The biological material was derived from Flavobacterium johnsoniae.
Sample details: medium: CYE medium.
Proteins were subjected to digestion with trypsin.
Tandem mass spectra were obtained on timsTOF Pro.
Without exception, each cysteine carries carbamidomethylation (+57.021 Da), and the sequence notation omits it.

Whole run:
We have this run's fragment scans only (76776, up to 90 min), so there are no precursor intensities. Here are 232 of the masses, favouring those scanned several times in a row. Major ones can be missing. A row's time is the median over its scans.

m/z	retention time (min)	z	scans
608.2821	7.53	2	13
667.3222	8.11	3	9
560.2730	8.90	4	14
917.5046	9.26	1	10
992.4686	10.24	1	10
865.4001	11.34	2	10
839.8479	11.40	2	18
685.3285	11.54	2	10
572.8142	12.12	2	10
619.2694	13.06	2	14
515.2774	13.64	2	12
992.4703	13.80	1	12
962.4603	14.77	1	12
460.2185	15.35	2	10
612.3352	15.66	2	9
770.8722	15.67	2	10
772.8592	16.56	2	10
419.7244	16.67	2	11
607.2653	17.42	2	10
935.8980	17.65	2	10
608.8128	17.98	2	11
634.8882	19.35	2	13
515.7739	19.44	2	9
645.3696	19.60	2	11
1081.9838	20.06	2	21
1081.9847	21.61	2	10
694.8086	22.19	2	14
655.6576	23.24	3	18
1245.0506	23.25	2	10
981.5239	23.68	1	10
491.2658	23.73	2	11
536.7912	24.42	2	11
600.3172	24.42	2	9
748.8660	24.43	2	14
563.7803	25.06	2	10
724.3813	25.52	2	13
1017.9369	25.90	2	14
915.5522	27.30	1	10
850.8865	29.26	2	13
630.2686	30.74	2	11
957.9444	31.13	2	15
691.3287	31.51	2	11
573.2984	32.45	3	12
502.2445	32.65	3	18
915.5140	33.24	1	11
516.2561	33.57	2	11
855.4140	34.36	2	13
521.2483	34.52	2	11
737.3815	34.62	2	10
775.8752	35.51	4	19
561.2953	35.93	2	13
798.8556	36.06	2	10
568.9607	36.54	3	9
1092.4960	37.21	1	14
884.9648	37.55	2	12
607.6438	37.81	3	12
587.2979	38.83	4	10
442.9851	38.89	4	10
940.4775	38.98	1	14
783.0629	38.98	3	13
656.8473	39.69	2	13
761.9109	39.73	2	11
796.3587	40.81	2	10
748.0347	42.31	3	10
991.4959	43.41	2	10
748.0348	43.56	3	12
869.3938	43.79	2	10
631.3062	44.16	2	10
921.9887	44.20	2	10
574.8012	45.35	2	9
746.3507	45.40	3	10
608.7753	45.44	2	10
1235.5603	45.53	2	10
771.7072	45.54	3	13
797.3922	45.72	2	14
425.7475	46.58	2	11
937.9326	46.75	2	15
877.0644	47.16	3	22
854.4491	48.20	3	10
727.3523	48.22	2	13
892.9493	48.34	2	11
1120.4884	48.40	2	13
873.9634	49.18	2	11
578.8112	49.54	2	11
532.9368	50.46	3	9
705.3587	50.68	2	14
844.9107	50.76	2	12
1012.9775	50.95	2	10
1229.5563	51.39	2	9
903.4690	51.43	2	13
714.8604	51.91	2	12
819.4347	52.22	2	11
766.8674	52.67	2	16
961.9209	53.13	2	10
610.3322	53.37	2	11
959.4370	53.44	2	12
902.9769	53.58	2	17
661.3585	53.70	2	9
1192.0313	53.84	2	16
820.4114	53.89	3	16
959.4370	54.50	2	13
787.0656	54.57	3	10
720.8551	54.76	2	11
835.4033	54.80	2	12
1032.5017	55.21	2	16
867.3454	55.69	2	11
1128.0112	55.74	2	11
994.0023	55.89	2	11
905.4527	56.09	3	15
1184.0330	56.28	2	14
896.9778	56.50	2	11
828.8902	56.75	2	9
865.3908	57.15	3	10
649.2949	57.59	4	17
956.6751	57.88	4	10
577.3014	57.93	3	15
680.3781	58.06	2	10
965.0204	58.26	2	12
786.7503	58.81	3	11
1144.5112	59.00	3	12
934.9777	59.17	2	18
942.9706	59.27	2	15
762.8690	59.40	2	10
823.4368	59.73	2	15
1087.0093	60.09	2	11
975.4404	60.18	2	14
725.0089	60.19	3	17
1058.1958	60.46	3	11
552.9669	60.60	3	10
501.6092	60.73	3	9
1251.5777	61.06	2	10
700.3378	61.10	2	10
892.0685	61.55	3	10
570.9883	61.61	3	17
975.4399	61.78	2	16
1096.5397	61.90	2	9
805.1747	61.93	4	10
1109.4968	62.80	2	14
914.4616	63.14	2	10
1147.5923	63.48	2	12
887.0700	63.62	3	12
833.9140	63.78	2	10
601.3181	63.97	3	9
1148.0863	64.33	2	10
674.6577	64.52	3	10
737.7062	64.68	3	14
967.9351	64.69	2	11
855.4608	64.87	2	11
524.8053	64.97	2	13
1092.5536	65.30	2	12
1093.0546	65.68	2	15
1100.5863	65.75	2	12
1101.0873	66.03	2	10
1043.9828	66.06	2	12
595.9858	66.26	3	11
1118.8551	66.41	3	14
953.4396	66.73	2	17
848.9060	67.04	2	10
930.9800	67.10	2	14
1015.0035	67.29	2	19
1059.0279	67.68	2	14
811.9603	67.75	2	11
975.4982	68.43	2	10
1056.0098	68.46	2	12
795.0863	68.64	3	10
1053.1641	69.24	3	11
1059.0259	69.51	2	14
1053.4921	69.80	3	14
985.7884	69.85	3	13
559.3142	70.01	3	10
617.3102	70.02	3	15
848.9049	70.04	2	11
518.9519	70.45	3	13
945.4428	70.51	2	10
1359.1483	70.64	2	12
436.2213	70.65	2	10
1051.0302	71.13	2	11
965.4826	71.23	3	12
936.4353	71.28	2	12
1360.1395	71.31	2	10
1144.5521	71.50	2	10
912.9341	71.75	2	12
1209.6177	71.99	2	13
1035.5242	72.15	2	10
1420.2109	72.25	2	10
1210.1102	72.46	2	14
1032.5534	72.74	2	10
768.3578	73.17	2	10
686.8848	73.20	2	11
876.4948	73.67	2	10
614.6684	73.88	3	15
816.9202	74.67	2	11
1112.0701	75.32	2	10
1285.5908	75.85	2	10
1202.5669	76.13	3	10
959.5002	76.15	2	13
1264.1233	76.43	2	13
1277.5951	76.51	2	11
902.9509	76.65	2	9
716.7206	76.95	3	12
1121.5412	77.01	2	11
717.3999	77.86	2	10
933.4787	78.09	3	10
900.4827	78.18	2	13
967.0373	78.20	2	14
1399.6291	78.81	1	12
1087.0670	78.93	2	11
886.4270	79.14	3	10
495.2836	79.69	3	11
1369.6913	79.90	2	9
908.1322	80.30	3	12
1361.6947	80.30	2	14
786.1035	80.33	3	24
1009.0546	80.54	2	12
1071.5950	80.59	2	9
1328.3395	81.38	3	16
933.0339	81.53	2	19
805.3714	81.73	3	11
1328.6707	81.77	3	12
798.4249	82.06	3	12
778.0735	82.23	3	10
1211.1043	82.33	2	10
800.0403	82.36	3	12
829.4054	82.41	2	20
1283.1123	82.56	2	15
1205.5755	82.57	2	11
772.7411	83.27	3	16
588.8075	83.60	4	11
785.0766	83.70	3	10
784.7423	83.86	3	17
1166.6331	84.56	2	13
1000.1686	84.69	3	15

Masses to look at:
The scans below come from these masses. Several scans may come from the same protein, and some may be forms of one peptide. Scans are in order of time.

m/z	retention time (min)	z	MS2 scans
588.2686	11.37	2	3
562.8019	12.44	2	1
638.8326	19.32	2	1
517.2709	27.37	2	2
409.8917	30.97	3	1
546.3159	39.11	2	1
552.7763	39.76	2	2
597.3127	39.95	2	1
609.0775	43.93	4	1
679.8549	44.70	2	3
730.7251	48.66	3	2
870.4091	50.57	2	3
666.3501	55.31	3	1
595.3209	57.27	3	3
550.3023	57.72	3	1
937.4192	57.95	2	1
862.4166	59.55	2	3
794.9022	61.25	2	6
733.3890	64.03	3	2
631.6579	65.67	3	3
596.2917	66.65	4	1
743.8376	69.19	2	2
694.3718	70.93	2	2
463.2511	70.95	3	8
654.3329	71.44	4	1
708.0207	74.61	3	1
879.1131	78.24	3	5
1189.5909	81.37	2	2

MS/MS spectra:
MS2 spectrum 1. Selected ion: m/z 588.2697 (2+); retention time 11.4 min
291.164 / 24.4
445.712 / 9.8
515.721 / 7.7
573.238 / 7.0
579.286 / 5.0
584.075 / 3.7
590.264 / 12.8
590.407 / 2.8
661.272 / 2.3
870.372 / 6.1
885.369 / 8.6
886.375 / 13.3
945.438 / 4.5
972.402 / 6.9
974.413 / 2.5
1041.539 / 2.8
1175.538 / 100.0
Identified fragments: 291.16 y_3 | 885.37 b_7 | 972.40 b_8 | 1175.54 precursor
Likeliest peptide: ERYSSFDSGK
Match confidence: 0.60

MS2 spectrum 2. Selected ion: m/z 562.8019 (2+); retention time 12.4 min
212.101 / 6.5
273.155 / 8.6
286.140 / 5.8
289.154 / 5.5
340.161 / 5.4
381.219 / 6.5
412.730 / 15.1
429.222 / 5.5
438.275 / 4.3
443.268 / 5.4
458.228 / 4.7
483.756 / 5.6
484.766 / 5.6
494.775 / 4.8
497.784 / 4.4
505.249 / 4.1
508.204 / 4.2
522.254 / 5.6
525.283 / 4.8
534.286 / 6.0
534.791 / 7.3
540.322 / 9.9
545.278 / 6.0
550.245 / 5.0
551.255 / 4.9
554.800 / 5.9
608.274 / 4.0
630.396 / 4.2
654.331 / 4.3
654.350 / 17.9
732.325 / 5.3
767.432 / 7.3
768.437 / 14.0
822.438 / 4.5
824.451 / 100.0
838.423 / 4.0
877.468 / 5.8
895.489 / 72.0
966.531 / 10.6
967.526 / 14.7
Identified fragments: 212.10 b_3-H2O | 286.14 internal GLD | 340.16 b_5-H2O | 412.73 y_7++ | 438.28 y_3 | 525.28 y_10-H2O++ | 534.29 y_10++ | 534.79 y_10++ isotope | 654.35 y_5 | 767.43 y_6 | 824.45 y_7 | 877.47 y_8-H2O | 895.49 y_8 | 966.53 y_9
Likeliest peptide: GTAAGLDTYKK
Match confidence: 0.99

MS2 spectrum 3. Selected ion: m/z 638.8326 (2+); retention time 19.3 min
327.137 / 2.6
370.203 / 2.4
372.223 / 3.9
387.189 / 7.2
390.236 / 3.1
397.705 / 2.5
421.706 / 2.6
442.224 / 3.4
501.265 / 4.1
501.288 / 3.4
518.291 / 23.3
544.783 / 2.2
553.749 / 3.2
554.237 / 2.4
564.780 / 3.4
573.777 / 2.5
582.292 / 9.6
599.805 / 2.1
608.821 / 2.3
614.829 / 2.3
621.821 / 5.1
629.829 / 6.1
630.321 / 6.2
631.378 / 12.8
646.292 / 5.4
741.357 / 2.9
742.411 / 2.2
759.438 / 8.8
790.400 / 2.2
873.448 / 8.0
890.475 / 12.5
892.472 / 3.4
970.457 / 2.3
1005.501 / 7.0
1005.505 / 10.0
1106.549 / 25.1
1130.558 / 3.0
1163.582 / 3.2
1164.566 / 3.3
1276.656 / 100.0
Identified fragments: 372.22 y_3-H2O | 387.19 b_4 | 390.24 y_3 | 501.27 y_4-NH3 | 518.29 y_4 | 544.78 y_9-H2O++ | 573.78 y_10-NH3++ | 582.29 y_10++ | 629.83 precursor-H2O++ | 630.32 precursor-NH3++ | 631.38 y_5 | 646.29 b_6 | 741.36 b_7-H2O | 742.41 y_6-NH3 | 759.44 y_6 | 873.45 y_7-NH3 | 890.48 y_7 | 1005.51 y_8 | 1106.55 y_9 | 1130.56 b_10 | 1163.58 y_10 | 1276.66 precursor
Likeliest peptide: LGTDMQIQKDK
Match confidence: 0.99

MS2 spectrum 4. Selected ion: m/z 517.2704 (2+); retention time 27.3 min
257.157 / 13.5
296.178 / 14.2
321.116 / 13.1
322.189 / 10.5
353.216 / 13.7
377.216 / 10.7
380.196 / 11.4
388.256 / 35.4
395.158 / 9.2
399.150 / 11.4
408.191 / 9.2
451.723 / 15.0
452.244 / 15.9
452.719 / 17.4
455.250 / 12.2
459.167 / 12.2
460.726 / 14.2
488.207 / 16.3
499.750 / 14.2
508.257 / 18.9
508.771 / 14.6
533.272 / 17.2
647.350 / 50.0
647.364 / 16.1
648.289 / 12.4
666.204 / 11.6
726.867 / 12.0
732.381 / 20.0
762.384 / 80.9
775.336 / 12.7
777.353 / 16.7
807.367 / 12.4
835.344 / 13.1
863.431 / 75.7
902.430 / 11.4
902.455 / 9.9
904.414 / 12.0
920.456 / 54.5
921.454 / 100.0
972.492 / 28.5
Against scan 3, this peptide measures about 243.12 Da lighter. Moved by the same mass: that scan's y_5 to 388.26 (y_3 here), y_7 to 647.35 (y_5 here), y_8 to 762.38 (y_6 here), y_9 to 863.43 (y_7 here), y_10 to 920.46 (y_8 here).
Identified fragments: 388.26 y_3 | 451.72 y_8-H2O++ | 460.73 y_8++ | 508.26 precursor-H2O++ | 647.35 y_5 | 762.38 y_6 | 863.43 y_7 | 902.43 y_8-H2O | 920.46 y_8
Likeliest peptide: LGTDMQIQK
Match confidence: 0.99

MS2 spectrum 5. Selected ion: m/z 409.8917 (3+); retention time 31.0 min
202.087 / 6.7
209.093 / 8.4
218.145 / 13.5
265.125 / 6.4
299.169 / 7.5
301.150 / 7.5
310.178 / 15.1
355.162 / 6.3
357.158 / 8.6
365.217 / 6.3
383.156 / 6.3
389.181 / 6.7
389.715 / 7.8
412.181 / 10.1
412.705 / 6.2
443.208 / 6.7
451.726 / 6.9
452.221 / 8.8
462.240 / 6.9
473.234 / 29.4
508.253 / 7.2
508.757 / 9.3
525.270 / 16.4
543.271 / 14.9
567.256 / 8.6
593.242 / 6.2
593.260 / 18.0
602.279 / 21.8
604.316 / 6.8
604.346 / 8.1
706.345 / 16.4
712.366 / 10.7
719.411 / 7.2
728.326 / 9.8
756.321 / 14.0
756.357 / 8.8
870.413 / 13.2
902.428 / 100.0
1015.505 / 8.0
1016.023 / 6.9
Identified fragments: 301.15 internal GDK | 310.18 y_2 | 443.21 y_7-NH3++ | 473.23 y_3 | 508.25 y_8++ | 602.28 y_4 | 712.37 y_5-H2O | 902.43 y_7 | 1015.51 y_8
Likeliest peptide: IVLGDKEYYK
Match confidence: 0.99

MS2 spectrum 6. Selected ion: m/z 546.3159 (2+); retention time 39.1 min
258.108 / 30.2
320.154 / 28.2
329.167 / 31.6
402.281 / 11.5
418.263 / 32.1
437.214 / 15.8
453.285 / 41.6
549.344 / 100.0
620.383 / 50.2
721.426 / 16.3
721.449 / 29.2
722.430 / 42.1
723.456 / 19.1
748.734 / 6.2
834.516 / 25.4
Identified fragments: 258.11 b_3 | 402.28 y_3 | 453.29 y_8++ | 549.34 y_4 | 620.38 y_5 | 721.43 y_6 | 834.52 y_7
Likeliest peptide: GEALTAFVKR
Match confidence: 0.99

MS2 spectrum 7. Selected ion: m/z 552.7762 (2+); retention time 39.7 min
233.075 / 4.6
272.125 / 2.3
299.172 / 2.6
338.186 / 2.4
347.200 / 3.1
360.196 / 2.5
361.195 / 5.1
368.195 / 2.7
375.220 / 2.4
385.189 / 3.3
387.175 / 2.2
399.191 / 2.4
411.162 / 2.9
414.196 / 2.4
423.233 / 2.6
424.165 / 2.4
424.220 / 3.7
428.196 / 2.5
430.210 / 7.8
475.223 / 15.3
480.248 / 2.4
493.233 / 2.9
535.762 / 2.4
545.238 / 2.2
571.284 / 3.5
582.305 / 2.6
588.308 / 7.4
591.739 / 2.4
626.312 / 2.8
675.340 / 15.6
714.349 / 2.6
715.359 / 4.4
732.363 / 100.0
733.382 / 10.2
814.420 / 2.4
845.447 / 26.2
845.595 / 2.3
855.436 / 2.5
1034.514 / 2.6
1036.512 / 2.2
Identified fragments: 360.20 y_3 | 414.20 internal IDAN | 423.23 y_8++ | 430.21 b_5 | 475.22 y_4 | 571.28 y_5-NH3 | 588.31 y_5 | 675.34 y_6 | 714.35 y_7-H2O | 732.36 y_7 | 845.45 y_8
Likeliest peptide: AGMLGSIDANR
Match confidence: 0.99

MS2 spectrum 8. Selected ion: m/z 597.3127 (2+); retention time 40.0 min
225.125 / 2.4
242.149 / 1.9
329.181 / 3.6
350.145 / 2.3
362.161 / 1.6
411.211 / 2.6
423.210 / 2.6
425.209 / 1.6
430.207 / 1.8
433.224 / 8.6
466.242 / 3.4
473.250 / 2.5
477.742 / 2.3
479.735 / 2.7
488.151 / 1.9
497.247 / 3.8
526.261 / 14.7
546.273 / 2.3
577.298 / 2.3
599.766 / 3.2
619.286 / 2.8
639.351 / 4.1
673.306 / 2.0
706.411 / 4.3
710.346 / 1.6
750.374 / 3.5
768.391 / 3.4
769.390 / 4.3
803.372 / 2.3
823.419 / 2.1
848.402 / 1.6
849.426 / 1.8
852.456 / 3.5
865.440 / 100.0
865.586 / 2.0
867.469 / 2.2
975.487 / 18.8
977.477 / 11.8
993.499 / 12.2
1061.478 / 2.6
Identified fragments: 242.15 internal LQ | 329.18 b_3 | 425.21 y_3 | 433.22 y_7++ | 526.26 y_4 | 639.35 y_5 | 750.37 y_6-H2O | 768.39 y_6 | 865.44 y_7 | 975.49 y_8-H2O | 993.50 y_8
Likeliest peptide: SLQPELTYSR
Match confidence: 0.70
Could also be: SLQPEITYSR [0.30]
The sequence fits with Ile and with Leu.

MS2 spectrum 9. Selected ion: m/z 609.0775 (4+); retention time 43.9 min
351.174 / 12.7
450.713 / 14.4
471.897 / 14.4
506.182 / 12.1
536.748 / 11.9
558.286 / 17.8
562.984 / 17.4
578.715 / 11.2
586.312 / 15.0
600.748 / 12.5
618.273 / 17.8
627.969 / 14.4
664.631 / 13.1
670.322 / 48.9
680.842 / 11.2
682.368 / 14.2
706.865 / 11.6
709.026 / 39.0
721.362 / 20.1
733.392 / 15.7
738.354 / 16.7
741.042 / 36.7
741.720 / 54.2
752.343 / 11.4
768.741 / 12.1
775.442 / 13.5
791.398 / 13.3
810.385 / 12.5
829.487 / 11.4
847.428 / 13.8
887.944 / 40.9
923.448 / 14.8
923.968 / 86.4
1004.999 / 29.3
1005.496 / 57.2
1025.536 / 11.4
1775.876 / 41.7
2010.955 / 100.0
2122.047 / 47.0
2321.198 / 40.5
Identified fragments: 670.32 y_18+++ | 680.84 y_12++ | 738.35 y_13++ | 741.04 y_20+++ | 887.94 y_16++ | 923.45 y_17++ | 1005.00 y_18++ | 1005.50 y_18++ isotope | 2122.05 y_19
Likeliest peptide: LVVLYAGNKDAQHSYIEAAKDK
Match confidence: 0.90

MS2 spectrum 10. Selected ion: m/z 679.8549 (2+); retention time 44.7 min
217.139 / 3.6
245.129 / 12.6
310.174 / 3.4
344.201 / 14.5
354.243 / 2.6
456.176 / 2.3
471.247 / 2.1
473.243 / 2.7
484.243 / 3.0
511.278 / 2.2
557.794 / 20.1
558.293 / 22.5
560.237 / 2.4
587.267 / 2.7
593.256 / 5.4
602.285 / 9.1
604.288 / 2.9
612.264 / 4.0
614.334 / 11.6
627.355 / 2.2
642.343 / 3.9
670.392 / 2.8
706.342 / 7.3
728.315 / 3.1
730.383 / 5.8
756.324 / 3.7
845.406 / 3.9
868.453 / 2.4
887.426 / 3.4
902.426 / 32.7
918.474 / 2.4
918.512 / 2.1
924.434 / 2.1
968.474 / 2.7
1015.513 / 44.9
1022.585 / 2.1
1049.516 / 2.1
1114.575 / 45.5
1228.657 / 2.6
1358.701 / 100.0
Relative to scan 5, this peptide measures about 131.04 Da heavier. The peaks in common include that scan's y_2, y_3, y_4, y_7 and y_8.
Identified fragments: 217.14 a_2 | 245.13 b_2 | 310.17 y_2 | 344.20 b_3 | 456.18 internal EYY | 473.24 y_3 | 557.79 y_9++ | 558.29 y_9++ isotope | 602.29 y_4 | 614.33 y_10++ | 730.38 y_5 | 845.41 y_6 | 868.45 b_8-H2O | 902.43 y_7 | 1015.51 y_8 | 1049.52 b_9 | 1114.58 y_9 | 1358.70 precursor
Likeliest peptide: MIVLGDKEYYK
Match confidence: 0.99

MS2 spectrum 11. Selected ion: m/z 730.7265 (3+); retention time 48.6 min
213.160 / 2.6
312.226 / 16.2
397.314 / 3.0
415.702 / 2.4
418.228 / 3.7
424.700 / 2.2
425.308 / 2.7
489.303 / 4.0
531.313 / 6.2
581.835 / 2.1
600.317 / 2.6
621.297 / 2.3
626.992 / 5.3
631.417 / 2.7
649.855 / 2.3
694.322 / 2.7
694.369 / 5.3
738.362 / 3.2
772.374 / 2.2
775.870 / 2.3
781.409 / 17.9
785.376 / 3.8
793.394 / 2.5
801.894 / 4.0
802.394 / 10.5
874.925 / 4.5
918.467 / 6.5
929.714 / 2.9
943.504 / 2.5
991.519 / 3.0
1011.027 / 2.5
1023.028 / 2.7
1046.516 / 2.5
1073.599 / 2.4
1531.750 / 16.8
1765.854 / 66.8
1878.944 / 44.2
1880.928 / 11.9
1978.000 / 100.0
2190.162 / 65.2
Identified fragments: 213.16 b_2 | 312.23 b_3 | 418.23 y_4 | 425.31 b_4 | 531.31 y_5 | 694.37 y_6 | 781.41 y_7 | 793.39 y_15-NH3++ | 801.89 y_15++ | 874.93 y_16-NH3++ | 918.47 y_8 | 1046.52 y_9 | 1073.60 b_10 | 1531.75 y_14 | 1765.85 y_16 | 1878.94 y_17 | 1978.00 y_18 | 2190.16 precursor
Likeliest peptide: LVVLYAGNKDAQHSYIEAAK
Match confidence: 0.99

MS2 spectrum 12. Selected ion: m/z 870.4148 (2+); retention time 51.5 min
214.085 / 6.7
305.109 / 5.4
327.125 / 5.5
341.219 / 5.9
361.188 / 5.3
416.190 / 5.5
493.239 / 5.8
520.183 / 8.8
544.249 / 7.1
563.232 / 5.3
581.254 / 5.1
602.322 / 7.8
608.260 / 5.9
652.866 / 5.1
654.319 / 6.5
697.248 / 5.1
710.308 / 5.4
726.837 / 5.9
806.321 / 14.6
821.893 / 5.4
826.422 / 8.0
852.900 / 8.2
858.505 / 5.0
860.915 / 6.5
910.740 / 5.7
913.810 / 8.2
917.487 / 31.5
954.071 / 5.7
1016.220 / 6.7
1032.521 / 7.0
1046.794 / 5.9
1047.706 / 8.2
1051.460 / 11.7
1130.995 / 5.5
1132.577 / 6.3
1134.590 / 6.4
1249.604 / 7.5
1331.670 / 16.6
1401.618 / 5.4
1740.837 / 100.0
Identified fragments: 361.19 internal FNV | 520.18 b_5-NH3 | 544.25 b_6-CH4SO | 608.26 b_6 | 806.32 b_8-NH3 | 917.49 y_8 | 1132.58 y_10 | 1331.67 y_13
Likeliest peptide: FM[Oxidation]NGAATNPDFNVVAR
Match confidence: 0.60

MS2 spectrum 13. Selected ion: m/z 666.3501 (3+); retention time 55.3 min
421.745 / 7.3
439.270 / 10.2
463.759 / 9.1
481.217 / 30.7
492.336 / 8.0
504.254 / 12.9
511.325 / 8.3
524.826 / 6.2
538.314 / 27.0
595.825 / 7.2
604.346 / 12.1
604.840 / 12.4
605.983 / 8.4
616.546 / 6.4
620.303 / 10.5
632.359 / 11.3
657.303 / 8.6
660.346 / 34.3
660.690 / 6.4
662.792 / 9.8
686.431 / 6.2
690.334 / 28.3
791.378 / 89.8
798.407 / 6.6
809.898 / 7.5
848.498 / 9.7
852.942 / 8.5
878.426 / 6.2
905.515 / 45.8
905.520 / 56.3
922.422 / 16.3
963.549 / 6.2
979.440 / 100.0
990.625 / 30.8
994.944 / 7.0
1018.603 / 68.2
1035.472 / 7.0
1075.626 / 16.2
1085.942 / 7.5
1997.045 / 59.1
Identified fragments: 481.22 y_9-H2O++ | 492.34 b_4 | 538.31 b_10++ | 660.35 precursor-H2O+++ | 690.33 y_6 | 791.38 y_7 | 809.90 y_15++ | 848.50 b_7 | 852.94 b_16-NH3++ | 878.43 y_16++ | 905.52 b_8 | 922.42 y_8 | 979.44 y_9 | 1018.60 b_9 | 1075.63 b_10 | 1997.05 precursor
Likeliest peptide: KIHIIDQGLGMTADEVEK
Match confidence: 0.99

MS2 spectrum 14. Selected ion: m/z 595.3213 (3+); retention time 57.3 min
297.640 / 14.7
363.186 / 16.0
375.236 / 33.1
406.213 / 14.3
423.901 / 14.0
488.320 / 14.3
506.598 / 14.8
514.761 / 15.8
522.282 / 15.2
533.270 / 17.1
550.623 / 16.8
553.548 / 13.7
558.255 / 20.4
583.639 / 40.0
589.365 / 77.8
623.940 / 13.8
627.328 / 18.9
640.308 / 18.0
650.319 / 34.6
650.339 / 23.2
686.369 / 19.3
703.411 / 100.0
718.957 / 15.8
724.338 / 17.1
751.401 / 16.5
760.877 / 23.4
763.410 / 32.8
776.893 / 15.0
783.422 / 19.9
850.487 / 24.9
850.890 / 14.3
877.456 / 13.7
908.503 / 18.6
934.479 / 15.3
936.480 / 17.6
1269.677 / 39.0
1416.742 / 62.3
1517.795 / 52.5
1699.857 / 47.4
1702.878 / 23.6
Identified fragments: 375.24 y_3 | 488.32 y_4 | 589.37 y_5 | 640.31 b_13-NH3++ | 650.32 b_7 | 703.41 y_6 | 763.41 b_8 | 850.49 y_7 | 877.46 b_9 | 934.48 b_10
Likeliest peptide: VIEHGGGINGFNTIISR
Match confidence: 0.99

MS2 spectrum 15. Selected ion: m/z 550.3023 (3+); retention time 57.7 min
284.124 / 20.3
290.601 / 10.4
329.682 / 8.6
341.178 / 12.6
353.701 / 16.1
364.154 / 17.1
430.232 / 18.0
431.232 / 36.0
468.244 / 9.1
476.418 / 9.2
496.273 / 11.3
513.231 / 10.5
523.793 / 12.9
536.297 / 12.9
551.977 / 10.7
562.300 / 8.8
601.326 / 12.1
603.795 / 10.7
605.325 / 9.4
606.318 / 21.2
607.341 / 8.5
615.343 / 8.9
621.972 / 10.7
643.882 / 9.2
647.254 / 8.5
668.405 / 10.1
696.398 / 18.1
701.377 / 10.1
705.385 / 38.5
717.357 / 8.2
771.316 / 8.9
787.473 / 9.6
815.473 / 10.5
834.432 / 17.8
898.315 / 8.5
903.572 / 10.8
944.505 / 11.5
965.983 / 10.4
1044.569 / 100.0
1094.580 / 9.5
Identified fragments: 284.12 internal PGE | 364.15 b_3 | 430.23 y_4 | 601.33 b_10-H2O++ | 605.33 b_5 | 615.34 internal PLEFK | 705.39 y_6 | 787.47 a_7 | 815.47 b_7 | 834.43 y_7 | 944.51 b_8 | 1044.57 y_9
Likeliest peptide: TFDKLPLEFKPGEK
Match confidence: 0.90

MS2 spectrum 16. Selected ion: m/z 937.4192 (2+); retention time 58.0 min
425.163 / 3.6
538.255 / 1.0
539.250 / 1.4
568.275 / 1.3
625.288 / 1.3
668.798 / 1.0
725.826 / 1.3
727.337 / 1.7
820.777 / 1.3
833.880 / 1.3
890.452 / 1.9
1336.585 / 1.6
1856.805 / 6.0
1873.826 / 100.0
Identified fragments: 425.16 b_4 | 538.26 b_5 | 625.29 b_6 | 668.80 y_10++ | 890.45 y_6 | 1336.59 y_10 | 1873.83 precursor
Likeliest peptide: [Gln->pyro-Glu]-QPSELSDEDYKNFYR
Match confidence: 0.90

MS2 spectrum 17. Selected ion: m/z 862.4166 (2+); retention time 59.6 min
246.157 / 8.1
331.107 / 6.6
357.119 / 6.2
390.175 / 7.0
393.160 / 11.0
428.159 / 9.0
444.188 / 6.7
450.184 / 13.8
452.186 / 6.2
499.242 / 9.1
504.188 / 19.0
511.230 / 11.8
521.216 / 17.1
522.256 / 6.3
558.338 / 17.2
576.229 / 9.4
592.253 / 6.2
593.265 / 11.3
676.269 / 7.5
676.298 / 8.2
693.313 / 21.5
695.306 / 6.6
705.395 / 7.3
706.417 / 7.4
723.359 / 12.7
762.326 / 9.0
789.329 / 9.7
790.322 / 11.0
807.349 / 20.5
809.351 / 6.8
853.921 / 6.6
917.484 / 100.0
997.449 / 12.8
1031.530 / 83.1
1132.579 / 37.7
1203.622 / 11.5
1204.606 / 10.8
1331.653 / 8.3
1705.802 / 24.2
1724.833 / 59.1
Identified fragments: 246.16 y_2 | 393.16 b_3 | 450.18 b_4 | 504.19 b_5-NH3 | 521.22 b_5 | 558.34 y_5 | 592.25 b_6 | 676.27 b_7-NH3 | 693.31 b_7 | 705.40 y_6 | 723.36 y_14++ | 789.33 b_8-H2O | 790.32 b_8-NH3 | 807.35 b_8 | 917.48 y_8 | 1031.53 y_9 | 1132.58 y_10 | 1203.62 y_11 | 1331.65 y_13
Likeliest peptide: FMNGAATNPDFNVVAR
Match confidence: 0.99

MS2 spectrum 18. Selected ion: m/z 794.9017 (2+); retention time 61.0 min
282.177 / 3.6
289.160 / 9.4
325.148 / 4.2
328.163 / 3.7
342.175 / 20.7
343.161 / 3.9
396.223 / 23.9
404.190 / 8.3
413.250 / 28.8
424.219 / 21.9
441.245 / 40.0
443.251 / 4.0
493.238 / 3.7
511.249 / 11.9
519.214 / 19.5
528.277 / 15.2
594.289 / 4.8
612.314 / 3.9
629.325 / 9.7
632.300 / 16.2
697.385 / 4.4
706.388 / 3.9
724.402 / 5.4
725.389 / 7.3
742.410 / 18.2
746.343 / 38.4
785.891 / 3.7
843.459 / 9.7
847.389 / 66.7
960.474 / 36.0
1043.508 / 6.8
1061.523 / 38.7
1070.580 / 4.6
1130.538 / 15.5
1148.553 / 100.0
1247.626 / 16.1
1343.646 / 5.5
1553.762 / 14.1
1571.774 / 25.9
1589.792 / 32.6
Identified fragments: 289.16 y_2 | 325.15 b_4-NH3 | 342.18 b_4 | 343.16 internal NID | 404.19 y_3 | 413.25 a_5 | 424.22 b_5-NH3 | 441.25 b_5 | 511.25 b_6-NH3 | 519.21 y_4 | 528.28 b_6 | 629.33 b_7 | 632.30 y_5 | 724.40 b_8-H2O | 725.39 b_8-NH3 | 742.41 b_8 | 746.34 y_6 | 785.89 precursor-H2O++ | 843.46 b_9 | 847.39 y_7 | 960.47 y_8 | 1043.51 y_9-H2O | 1061.52 y_9 | 1070.58 b_11 | 1130.54 y_10-H2O | 1148.55 y_10 | 1247.63 y_11 | 1343.65 y_12-H2O
Likeliest peptide: GGLNVSTLTNIDDNR
Match confidence: 0.99

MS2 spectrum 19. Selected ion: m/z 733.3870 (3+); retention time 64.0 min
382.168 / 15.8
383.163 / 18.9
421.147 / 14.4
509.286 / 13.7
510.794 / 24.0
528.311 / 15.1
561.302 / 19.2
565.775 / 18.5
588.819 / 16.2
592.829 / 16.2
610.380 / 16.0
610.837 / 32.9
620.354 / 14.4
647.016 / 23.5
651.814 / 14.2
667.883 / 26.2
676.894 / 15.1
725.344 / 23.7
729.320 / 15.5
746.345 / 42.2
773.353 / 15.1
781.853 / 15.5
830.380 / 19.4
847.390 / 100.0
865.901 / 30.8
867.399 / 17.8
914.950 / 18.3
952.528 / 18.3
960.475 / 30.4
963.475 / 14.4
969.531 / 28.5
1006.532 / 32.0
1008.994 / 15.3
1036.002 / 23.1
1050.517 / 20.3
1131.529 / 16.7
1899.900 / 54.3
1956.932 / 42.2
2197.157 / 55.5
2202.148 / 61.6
Relative to scan 18, the neutral mass is about 609.35 Da heavier. Shared peaks include that scan's y_6, y_7 and y_8.
Identified fragments: 565.78 y_10-H2O++ | 610.84 b_13-H2O++ | 667.88 b_14-NH3++ | 729.32 y_6-NH3 | 746.35 y_6 | 830.38 y_7-NH3 | 847.39 y_7 | 960.48 y_8 | 1006.53 y_19++ | 1131.53 y_10-NH3
Likeliest peptide: VSPGLRGGLNVSTLTNIDDNR
Match confidence: 0.60

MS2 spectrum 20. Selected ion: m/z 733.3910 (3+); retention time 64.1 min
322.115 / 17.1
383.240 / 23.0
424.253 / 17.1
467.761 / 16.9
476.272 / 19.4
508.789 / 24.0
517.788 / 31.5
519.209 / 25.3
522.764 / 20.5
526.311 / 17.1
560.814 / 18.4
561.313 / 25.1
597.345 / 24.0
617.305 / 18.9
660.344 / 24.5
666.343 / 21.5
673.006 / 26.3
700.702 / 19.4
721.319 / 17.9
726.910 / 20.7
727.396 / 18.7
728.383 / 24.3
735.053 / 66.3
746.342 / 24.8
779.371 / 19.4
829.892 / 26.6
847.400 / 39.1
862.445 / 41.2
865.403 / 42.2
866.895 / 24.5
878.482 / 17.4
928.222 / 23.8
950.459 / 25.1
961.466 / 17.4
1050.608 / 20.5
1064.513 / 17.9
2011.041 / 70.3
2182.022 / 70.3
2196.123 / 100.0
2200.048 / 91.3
Relative to scan 18, the neutral mass is about 609.36 Da heavier. Recurring here: scan 18's y_4, y_6 and y_7. Moved by the same mass: that scan's b_5 to 1050.61 (b_11 here).
Identified fragments: 467.76 b_10-NH3++ | 476.27 b_10++ | 519.21 y_4 | 560.81 b_12-NH3++ | 561.31 b_12-NH3++ isotope | 726.91 b_15++ | 727.40 precursor-H2O+++ | 746.34 y_6 | 847.40 y_7 | 1050.61 b_11
Likeliest peptide: VSPGLRGGLNVSTLTNIDDNR
Match confidence: 0.90

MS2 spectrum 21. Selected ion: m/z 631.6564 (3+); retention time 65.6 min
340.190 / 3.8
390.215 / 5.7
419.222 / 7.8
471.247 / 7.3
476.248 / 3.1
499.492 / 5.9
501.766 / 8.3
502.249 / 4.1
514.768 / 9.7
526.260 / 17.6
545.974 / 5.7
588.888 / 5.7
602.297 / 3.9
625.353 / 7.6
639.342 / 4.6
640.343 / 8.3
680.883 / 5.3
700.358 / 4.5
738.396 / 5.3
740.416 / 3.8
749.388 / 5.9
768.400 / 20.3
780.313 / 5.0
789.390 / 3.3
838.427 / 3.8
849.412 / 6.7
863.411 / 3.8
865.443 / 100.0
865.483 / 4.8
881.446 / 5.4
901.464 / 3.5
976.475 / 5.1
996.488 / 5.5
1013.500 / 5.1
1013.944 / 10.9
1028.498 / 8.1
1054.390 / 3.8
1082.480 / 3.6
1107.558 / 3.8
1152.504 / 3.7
Identified fragments: 340.19 internal PEL | 390.22 b_3 | 514.77 b_8++ | 526.26 y_4 | 639.34 y_5 | 700.36 b_5 | 768.40 y_6 | 865.44 y_7 | 976.48 y_8-NH3 | 1107.56 b_9-H2O
Likeliest peptide: FNKYFSLQPELTYSR
Match confidence: 0.75
Could also be: FNKYFSLQPEITYSR [0.15]
The sequence fits with Ile and with Leu.

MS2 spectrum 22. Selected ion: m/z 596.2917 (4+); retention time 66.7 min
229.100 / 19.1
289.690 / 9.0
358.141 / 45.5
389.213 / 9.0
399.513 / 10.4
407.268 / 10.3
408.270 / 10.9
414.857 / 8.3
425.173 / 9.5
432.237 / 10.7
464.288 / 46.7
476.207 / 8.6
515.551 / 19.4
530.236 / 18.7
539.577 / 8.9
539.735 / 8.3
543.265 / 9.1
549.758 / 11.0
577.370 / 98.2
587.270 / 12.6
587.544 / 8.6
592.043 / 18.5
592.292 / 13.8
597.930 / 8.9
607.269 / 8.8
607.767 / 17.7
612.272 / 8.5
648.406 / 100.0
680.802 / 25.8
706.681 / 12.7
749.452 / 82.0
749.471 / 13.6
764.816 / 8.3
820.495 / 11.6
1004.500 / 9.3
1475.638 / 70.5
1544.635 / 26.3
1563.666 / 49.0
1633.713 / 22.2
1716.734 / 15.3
Identified fragments: 229.10 b_2 | 358.14 b_3 | 407.27 y_3 | 464.29 y_4 | 549.76 b_9++ | 577.37 y_5 | 592.04 precursor-NH3++++ | 592.29 precursor-NH3++++ isotope | 607.27 b_10++ | 648.41 y_6 | 680.80 b_11++ | 749.45 y_7 | 820.50 y_8 | 1004.50 y_18-NH3++ | 1475.64 b_12 | 1544.64 b_13-H2O | 1633.71 b_14 | 1716.73 b_15-H2O
Likeliest peptide: PMEPSKHQYDFDSATAIGFLK
Match confidence: 0.99

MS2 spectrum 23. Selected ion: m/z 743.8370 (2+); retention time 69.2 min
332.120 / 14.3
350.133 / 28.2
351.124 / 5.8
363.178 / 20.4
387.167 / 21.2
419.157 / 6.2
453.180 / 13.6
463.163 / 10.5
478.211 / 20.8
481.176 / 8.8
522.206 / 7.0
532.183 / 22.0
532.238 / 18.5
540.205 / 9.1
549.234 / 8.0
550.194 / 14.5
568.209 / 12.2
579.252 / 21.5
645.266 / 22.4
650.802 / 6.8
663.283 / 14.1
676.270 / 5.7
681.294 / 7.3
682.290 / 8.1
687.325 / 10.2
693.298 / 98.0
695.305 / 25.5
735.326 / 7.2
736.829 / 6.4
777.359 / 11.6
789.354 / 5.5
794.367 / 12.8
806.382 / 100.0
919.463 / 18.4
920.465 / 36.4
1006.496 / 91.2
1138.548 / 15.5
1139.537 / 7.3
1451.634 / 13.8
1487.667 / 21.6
Identified fragments: 332.12 b_3-H2O | 350.13 b_3 | 363.18 y_3 | 453.18 a_4 | 463.16 b_4-H2O | 478.21 y_4 | 481.18 b_4 | 550.19 b_5-H2O | 568.21 b_5 | 579.25 y_5 | 650.80 y_11++ | 663.28 b_6-H2O | 676.27 y_6-NH3 | 681.29 b_6 | 693.30 y_6 | 735.33 precursor-NH3++ | 789.35 y_7-NH3 | 794.37 b_7 | 806.38 y_7 | 919.46 y_8 | 1006.50 y_9
Likeliest peptide: EGYMSLLNTDMGR
Match confidence: 0.99

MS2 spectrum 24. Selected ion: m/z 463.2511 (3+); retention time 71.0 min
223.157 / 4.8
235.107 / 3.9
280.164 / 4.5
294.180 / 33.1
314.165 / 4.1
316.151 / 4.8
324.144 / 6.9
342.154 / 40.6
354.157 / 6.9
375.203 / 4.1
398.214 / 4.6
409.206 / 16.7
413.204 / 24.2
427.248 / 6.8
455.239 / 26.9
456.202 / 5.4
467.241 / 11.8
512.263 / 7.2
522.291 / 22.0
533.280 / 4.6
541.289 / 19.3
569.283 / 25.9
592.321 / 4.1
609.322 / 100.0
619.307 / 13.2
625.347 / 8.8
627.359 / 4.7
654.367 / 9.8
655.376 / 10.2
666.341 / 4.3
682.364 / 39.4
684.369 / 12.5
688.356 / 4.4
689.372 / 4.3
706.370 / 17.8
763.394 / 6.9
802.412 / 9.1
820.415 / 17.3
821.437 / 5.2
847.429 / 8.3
Identified fragments: 294.18 y_2 | 314.17 a_3 | 316.15 internal SLD | 324.14 b_3-H2O | 342.15 b_3 | 398.21 internal FHI | 409.21 y_3 | 413.20 internal PSLD | 455.24 b_4 | 522.29 y_4 | 592.32 y_11++ | 609.32 y_5 | 625.35 b_6 | 654.37 a_7 | 682.36 b_7 | 688.36 y_6-H2O | 706.37 y_6 | 763.39 y_7 | 802.41 y_8-H2O | 820.42 y_8
Likeliest peptide: GFHILGGPSLDFK
Match confidence: 0.99

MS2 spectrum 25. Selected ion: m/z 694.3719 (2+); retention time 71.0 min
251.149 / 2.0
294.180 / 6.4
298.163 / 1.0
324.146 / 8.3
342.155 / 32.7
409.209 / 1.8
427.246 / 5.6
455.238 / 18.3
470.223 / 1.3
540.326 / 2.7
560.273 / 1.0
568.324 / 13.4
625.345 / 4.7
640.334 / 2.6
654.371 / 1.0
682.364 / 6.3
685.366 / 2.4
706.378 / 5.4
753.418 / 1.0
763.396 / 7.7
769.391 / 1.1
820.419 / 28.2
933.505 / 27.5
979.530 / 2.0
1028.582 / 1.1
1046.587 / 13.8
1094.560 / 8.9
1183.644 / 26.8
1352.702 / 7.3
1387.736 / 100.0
Same neutral mass as scan 24, at another charge and at about the same time. Recurring here: that scan's b_4, b_6, b_7, y_2, y_3, y_6, y_7 and y_8.
Identified fragments: 251.15 internal HI | 294.18 y_2 | 324.15 b_3-H2O | 342.16 b_3 | 409.21 y_3 | 427.25 a_4 | 455.24 b_4 | 540.33 a_5 | 560.27 internal PSLDF | 568.32 b_5 | 625.35 b_6 | 654.37 a_7 | 682.36 b_7 | 685.37 precursor-H2O++ | 706.38 y_6 | 763.40 y_7 | 820.42 y_8 | 933.51 y_9 | 979.53 b_10 | 1028.58 y_10-H2O | 1046.59 y_10 | 1094.56 b_11 | 1183.64 y_11 | 1387.74 precursor
Likeliest peptide: GFHILGGPSLDFK
Match confidence: 0.99

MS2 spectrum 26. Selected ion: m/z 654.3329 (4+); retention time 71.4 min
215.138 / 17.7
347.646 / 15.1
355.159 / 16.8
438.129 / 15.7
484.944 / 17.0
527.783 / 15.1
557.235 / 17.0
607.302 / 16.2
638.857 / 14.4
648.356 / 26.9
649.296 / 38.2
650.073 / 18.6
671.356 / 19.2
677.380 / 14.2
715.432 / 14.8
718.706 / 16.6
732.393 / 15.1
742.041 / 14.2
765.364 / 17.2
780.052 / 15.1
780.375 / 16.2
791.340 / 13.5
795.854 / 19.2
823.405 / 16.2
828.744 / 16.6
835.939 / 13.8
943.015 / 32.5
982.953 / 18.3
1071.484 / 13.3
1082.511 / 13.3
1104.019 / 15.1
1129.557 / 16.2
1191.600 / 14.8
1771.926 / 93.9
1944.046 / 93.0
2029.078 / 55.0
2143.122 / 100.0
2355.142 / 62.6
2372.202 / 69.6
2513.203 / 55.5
Identified fragments: 215.14 a_2 | 527.78 y_9++ | 650.07 precursor-NH3++++ | 715.43 y_6 | 823.41 b_22+++ | 835.94 y_14++ | 943.02 y_16++ | 1129.56 y_20++ | 1771.93 y_15 | 2029.08 y_18 | 2143.12 y_19 | 2355.14 b_21 | 2372.20 y_21
Likeliest peptide: IENDNSGLTFVRVDSDHIDNLIK
Match confidence: 0.99

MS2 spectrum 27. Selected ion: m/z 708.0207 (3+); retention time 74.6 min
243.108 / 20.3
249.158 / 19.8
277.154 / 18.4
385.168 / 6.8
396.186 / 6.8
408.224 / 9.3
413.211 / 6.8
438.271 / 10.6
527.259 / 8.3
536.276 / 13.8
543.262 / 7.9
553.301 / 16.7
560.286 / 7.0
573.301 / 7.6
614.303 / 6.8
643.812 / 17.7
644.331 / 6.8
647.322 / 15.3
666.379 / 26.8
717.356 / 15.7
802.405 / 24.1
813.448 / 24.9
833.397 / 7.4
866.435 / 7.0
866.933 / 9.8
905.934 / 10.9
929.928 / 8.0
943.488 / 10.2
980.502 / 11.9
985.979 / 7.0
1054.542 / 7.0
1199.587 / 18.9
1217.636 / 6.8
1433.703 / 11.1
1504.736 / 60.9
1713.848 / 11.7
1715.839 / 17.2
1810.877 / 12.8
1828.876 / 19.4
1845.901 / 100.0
Identified fragments: 243.11 internal NQ | 249.16 a_2 | 277.15 b_2 | 413.21 internal NQVA | 438.27 y_3 | 527.26 y_8-H2O++ | 536.28 y_8++ | 553.30 y_4 | 643.81 y_11++ | 666.38 y_5 | 717.36 y_12++ | 802.41 y_14++ | 813.45 y_6 | 866.44 y_15++ | 866.93 y_15++ isotope | 980.50 b_9 | 1199.59 y_10 | 1433.70 y_12 | 1504.74 y_13 | 1713.85 y_15-H2O | 1828.88 y_16-NH3 | 1845.90 y_16
Likeliest peptide: YINQVAFSGAEEFLDKYK
Match confidence: 0.99

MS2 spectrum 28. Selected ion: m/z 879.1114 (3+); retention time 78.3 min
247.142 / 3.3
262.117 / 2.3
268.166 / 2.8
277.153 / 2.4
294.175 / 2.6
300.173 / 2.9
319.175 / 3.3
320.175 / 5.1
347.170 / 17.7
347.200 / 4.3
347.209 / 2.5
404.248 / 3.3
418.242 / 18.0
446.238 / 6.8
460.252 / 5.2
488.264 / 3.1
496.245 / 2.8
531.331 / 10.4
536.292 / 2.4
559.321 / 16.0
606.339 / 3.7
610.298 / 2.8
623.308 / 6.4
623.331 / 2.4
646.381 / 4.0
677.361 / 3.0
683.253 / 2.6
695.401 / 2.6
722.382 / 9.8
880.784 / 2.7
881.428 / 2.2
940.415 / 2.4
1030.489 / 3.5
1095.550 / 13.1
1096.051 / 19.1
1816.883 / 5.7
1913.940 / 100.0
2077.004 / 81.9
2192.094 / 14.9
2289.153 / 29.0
Identified fragments: 247.14 internal FV | 277.15 internal LY | 319.18 a_4 | 347.17 b_4 | 404.25 y_3 | 418.24 a_5 | 446.24 b_5 | 488.26 y_8++ | 531.33 a_6 | 559.32 b_6 | 646.38 y_5 | 722.38 b_7 | 1030.49 y_17-NH3++ | 1095.55 y_18++ | 1096.05 y_18++ isotope | 1816.88 y_15 | 1913.94 y_16 | 2077.00 y_17 | 2289.15 y_19
Likeliest peptide: AGAFVLYPTVDDTYFTLDELKEK
Match confidence: 0.90

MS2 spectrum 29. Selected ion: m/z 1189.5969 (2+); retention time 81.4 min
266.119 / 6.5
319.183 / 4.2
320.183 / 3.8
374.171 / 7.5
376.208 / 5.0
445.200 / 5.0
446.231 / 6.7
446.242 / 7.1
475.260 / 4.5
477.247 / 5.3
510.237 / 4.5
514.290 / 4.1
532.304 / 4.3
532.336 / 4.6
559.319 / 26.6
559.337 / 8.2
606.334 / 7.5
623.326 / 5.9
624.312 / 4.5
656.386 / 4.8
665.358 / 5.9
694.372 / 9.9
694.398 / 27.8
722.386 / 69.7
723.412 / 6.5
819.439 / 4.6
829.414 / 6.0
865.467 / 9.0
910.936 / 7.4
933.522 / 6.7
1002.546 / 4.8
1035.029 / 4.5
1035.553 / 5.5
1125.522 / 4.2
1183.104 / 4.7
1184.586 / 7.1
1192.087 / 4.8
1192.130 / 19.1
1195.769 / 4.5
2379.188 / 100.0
Relative to scan 28, the neutral mass is about 257.13 Da lighter. Shared peaks include scan 28's b_5, b_6 and b_7.
Identified fragments: 446.24 b_5 | 559.32 b_6 | 722.39 b_7 | 819.44 b_8 | 865.47 y_7
Likeliest peptide: AGAFVLYPTVDDTYFTLDELK
Match confidence: 0.90

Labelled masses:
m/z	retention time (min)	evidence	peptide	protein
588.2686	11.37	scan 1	ERYSSFDSGK (uncertain)	xylA, if the peptide is right
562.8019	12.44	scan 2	GTAAGLDTYKK	CubicO group peptidase, beta-lactamase class C family (A0A1M5T7T5)
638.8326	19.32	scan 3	LGTDMQIQKDK	Heat shock protein Hsp90 (A5FND0)
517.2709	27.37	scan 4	LGTDMQIQK	Heat shock protein Hsp90 (A5FND0)
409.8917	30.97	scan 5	IVLGDKEYYK	xylA
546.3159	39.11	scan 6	GEALTAFVKR	Heat shock protein Hsp90 (A5FND0)
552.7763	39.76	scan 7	AGMLGSIDANR	xylA
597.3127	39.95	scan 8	SLQPELTYSR (I or L uncertain)	Outer membrane protein beta-barrel domain-containing protein (A0A1M5HHW4)
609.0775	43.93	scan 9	LVVLYAGNKDAQHSYIEAAKDK	Heat shock protein Hsp90 (A5FND0)
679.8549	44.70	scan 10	MIVLGDKEYYK	xylA
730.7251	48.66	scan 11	LVVLYAGNKDAQHSYIEAAK	Heat shock protein Hsp90 (A5FND0)
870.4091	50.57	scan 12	FM[Oxidation]NGAATNPDFNVVAR (uncertain)	xylA, if the peptide is right
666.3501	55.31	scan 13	KIHIIDQGLGMTADEVEK	Heat shock protein Hsp90 (A5FND0)
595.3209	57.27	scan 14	VIEHGGGINGFNTIISR	CubicO group peptidase, beta-lactamase class C family (A0A1M5T7T5)
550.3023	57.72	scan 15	TFDKLPLEFKPGEK	CubicO group peptidase, beta-lactamase class C family (A0A1M5T7T5)
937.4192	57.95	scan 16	[Gln->pyro-Glu]-QPSELSDEDYKNFYR	Heat shock protein Hsp90 (A5FND0)
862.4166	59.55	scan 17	FMNGAATNPDFNVVAR	xylA
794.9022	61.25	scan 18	GGLNVSTLTNIDDNR	Outer membrane protein beta-barrel domain-containing protein (A0A1M5HHW4)
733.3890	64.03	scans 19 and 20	VSPGLRGGLNVSTLTNIDDNR	Outer membrane protein beta-barrel domain-containing protein (A0A1M5HHW4)
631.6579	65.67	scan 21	FNKYFSLQPELTYSR (I or L uncertain)	Outer membrane protein beta-barrel domain-containing protein (A0A1M5HHW4)
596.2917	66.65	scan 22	PMEPSKHQYDFDSATAIGFLK	xylA
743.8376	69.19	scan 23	EGYMSLLNTDMGR	xylA
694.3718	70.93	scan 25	GFHILGGPSLDFK	Outer membrane protein beta-barrel domain-containing protein (A0A1M5HHW4)
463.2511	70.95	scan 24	GFHILGGPSLDFK	Outer membrane protein beta-barrel domain-containing protein (A0A1M5HHW4)
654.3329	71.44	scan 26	IENDNSGLTFVRVDSDHIDNLIK	Heat shock protein Hsp90 (A5FND0)
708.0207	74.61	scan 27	YINQVAFSGAEEFLDKYK	Heat shock protein Hsp90 (A5FND0)
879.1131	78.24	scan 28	AGAFVLYPTVDDTYFTLDELKEK	Heat shock protein Hsp90 (A5FND0)
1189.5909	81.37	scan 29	AGAFVLYPTVDDTYFTLDELK	Heat shock protein Hsp90 (A5FND0)

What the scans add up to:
- Scans 2, 14 and 15: 3 peptides of CubicO group peptidase, beta-lactamase class C family (SAMN05444388_11120, A0A1M5T7T5). These scans cover residues 160-173, 313-329 and 383-393 of its 487 residues.
- Scans 3, 4, 6, 9, 11, 13, 16, 26, 27, 28 and 29: 11 peptides of Heat shock protein Hsp90 (Fjoh_0260, A5FND0). These scans cover residues 71-106, 241-255, 288-298, 398-420, 432-453, 472-494 and 612-621 of its 627 residues.
- Scans 5, 7, 10, 17, 22 and 23: 6 peptides of Xylose isomerase (xylA, A5FID3). These scans cover residues 1-11, 155-170, 197-209, 240-260 and 294-304 of its 441 residues. Scans 1 and 12 may belong here too.
- Scans 8, 18, 20, 21, 24 and 25: 5 peptides of Outer membrane protein beta-barrel domain-containing protein (SAMN05444388_101864, A0A1M5HHW4). These scans cover residues 24-44, 59-73 and 112-124 of its 200 residues. Scan 19 may belong here too.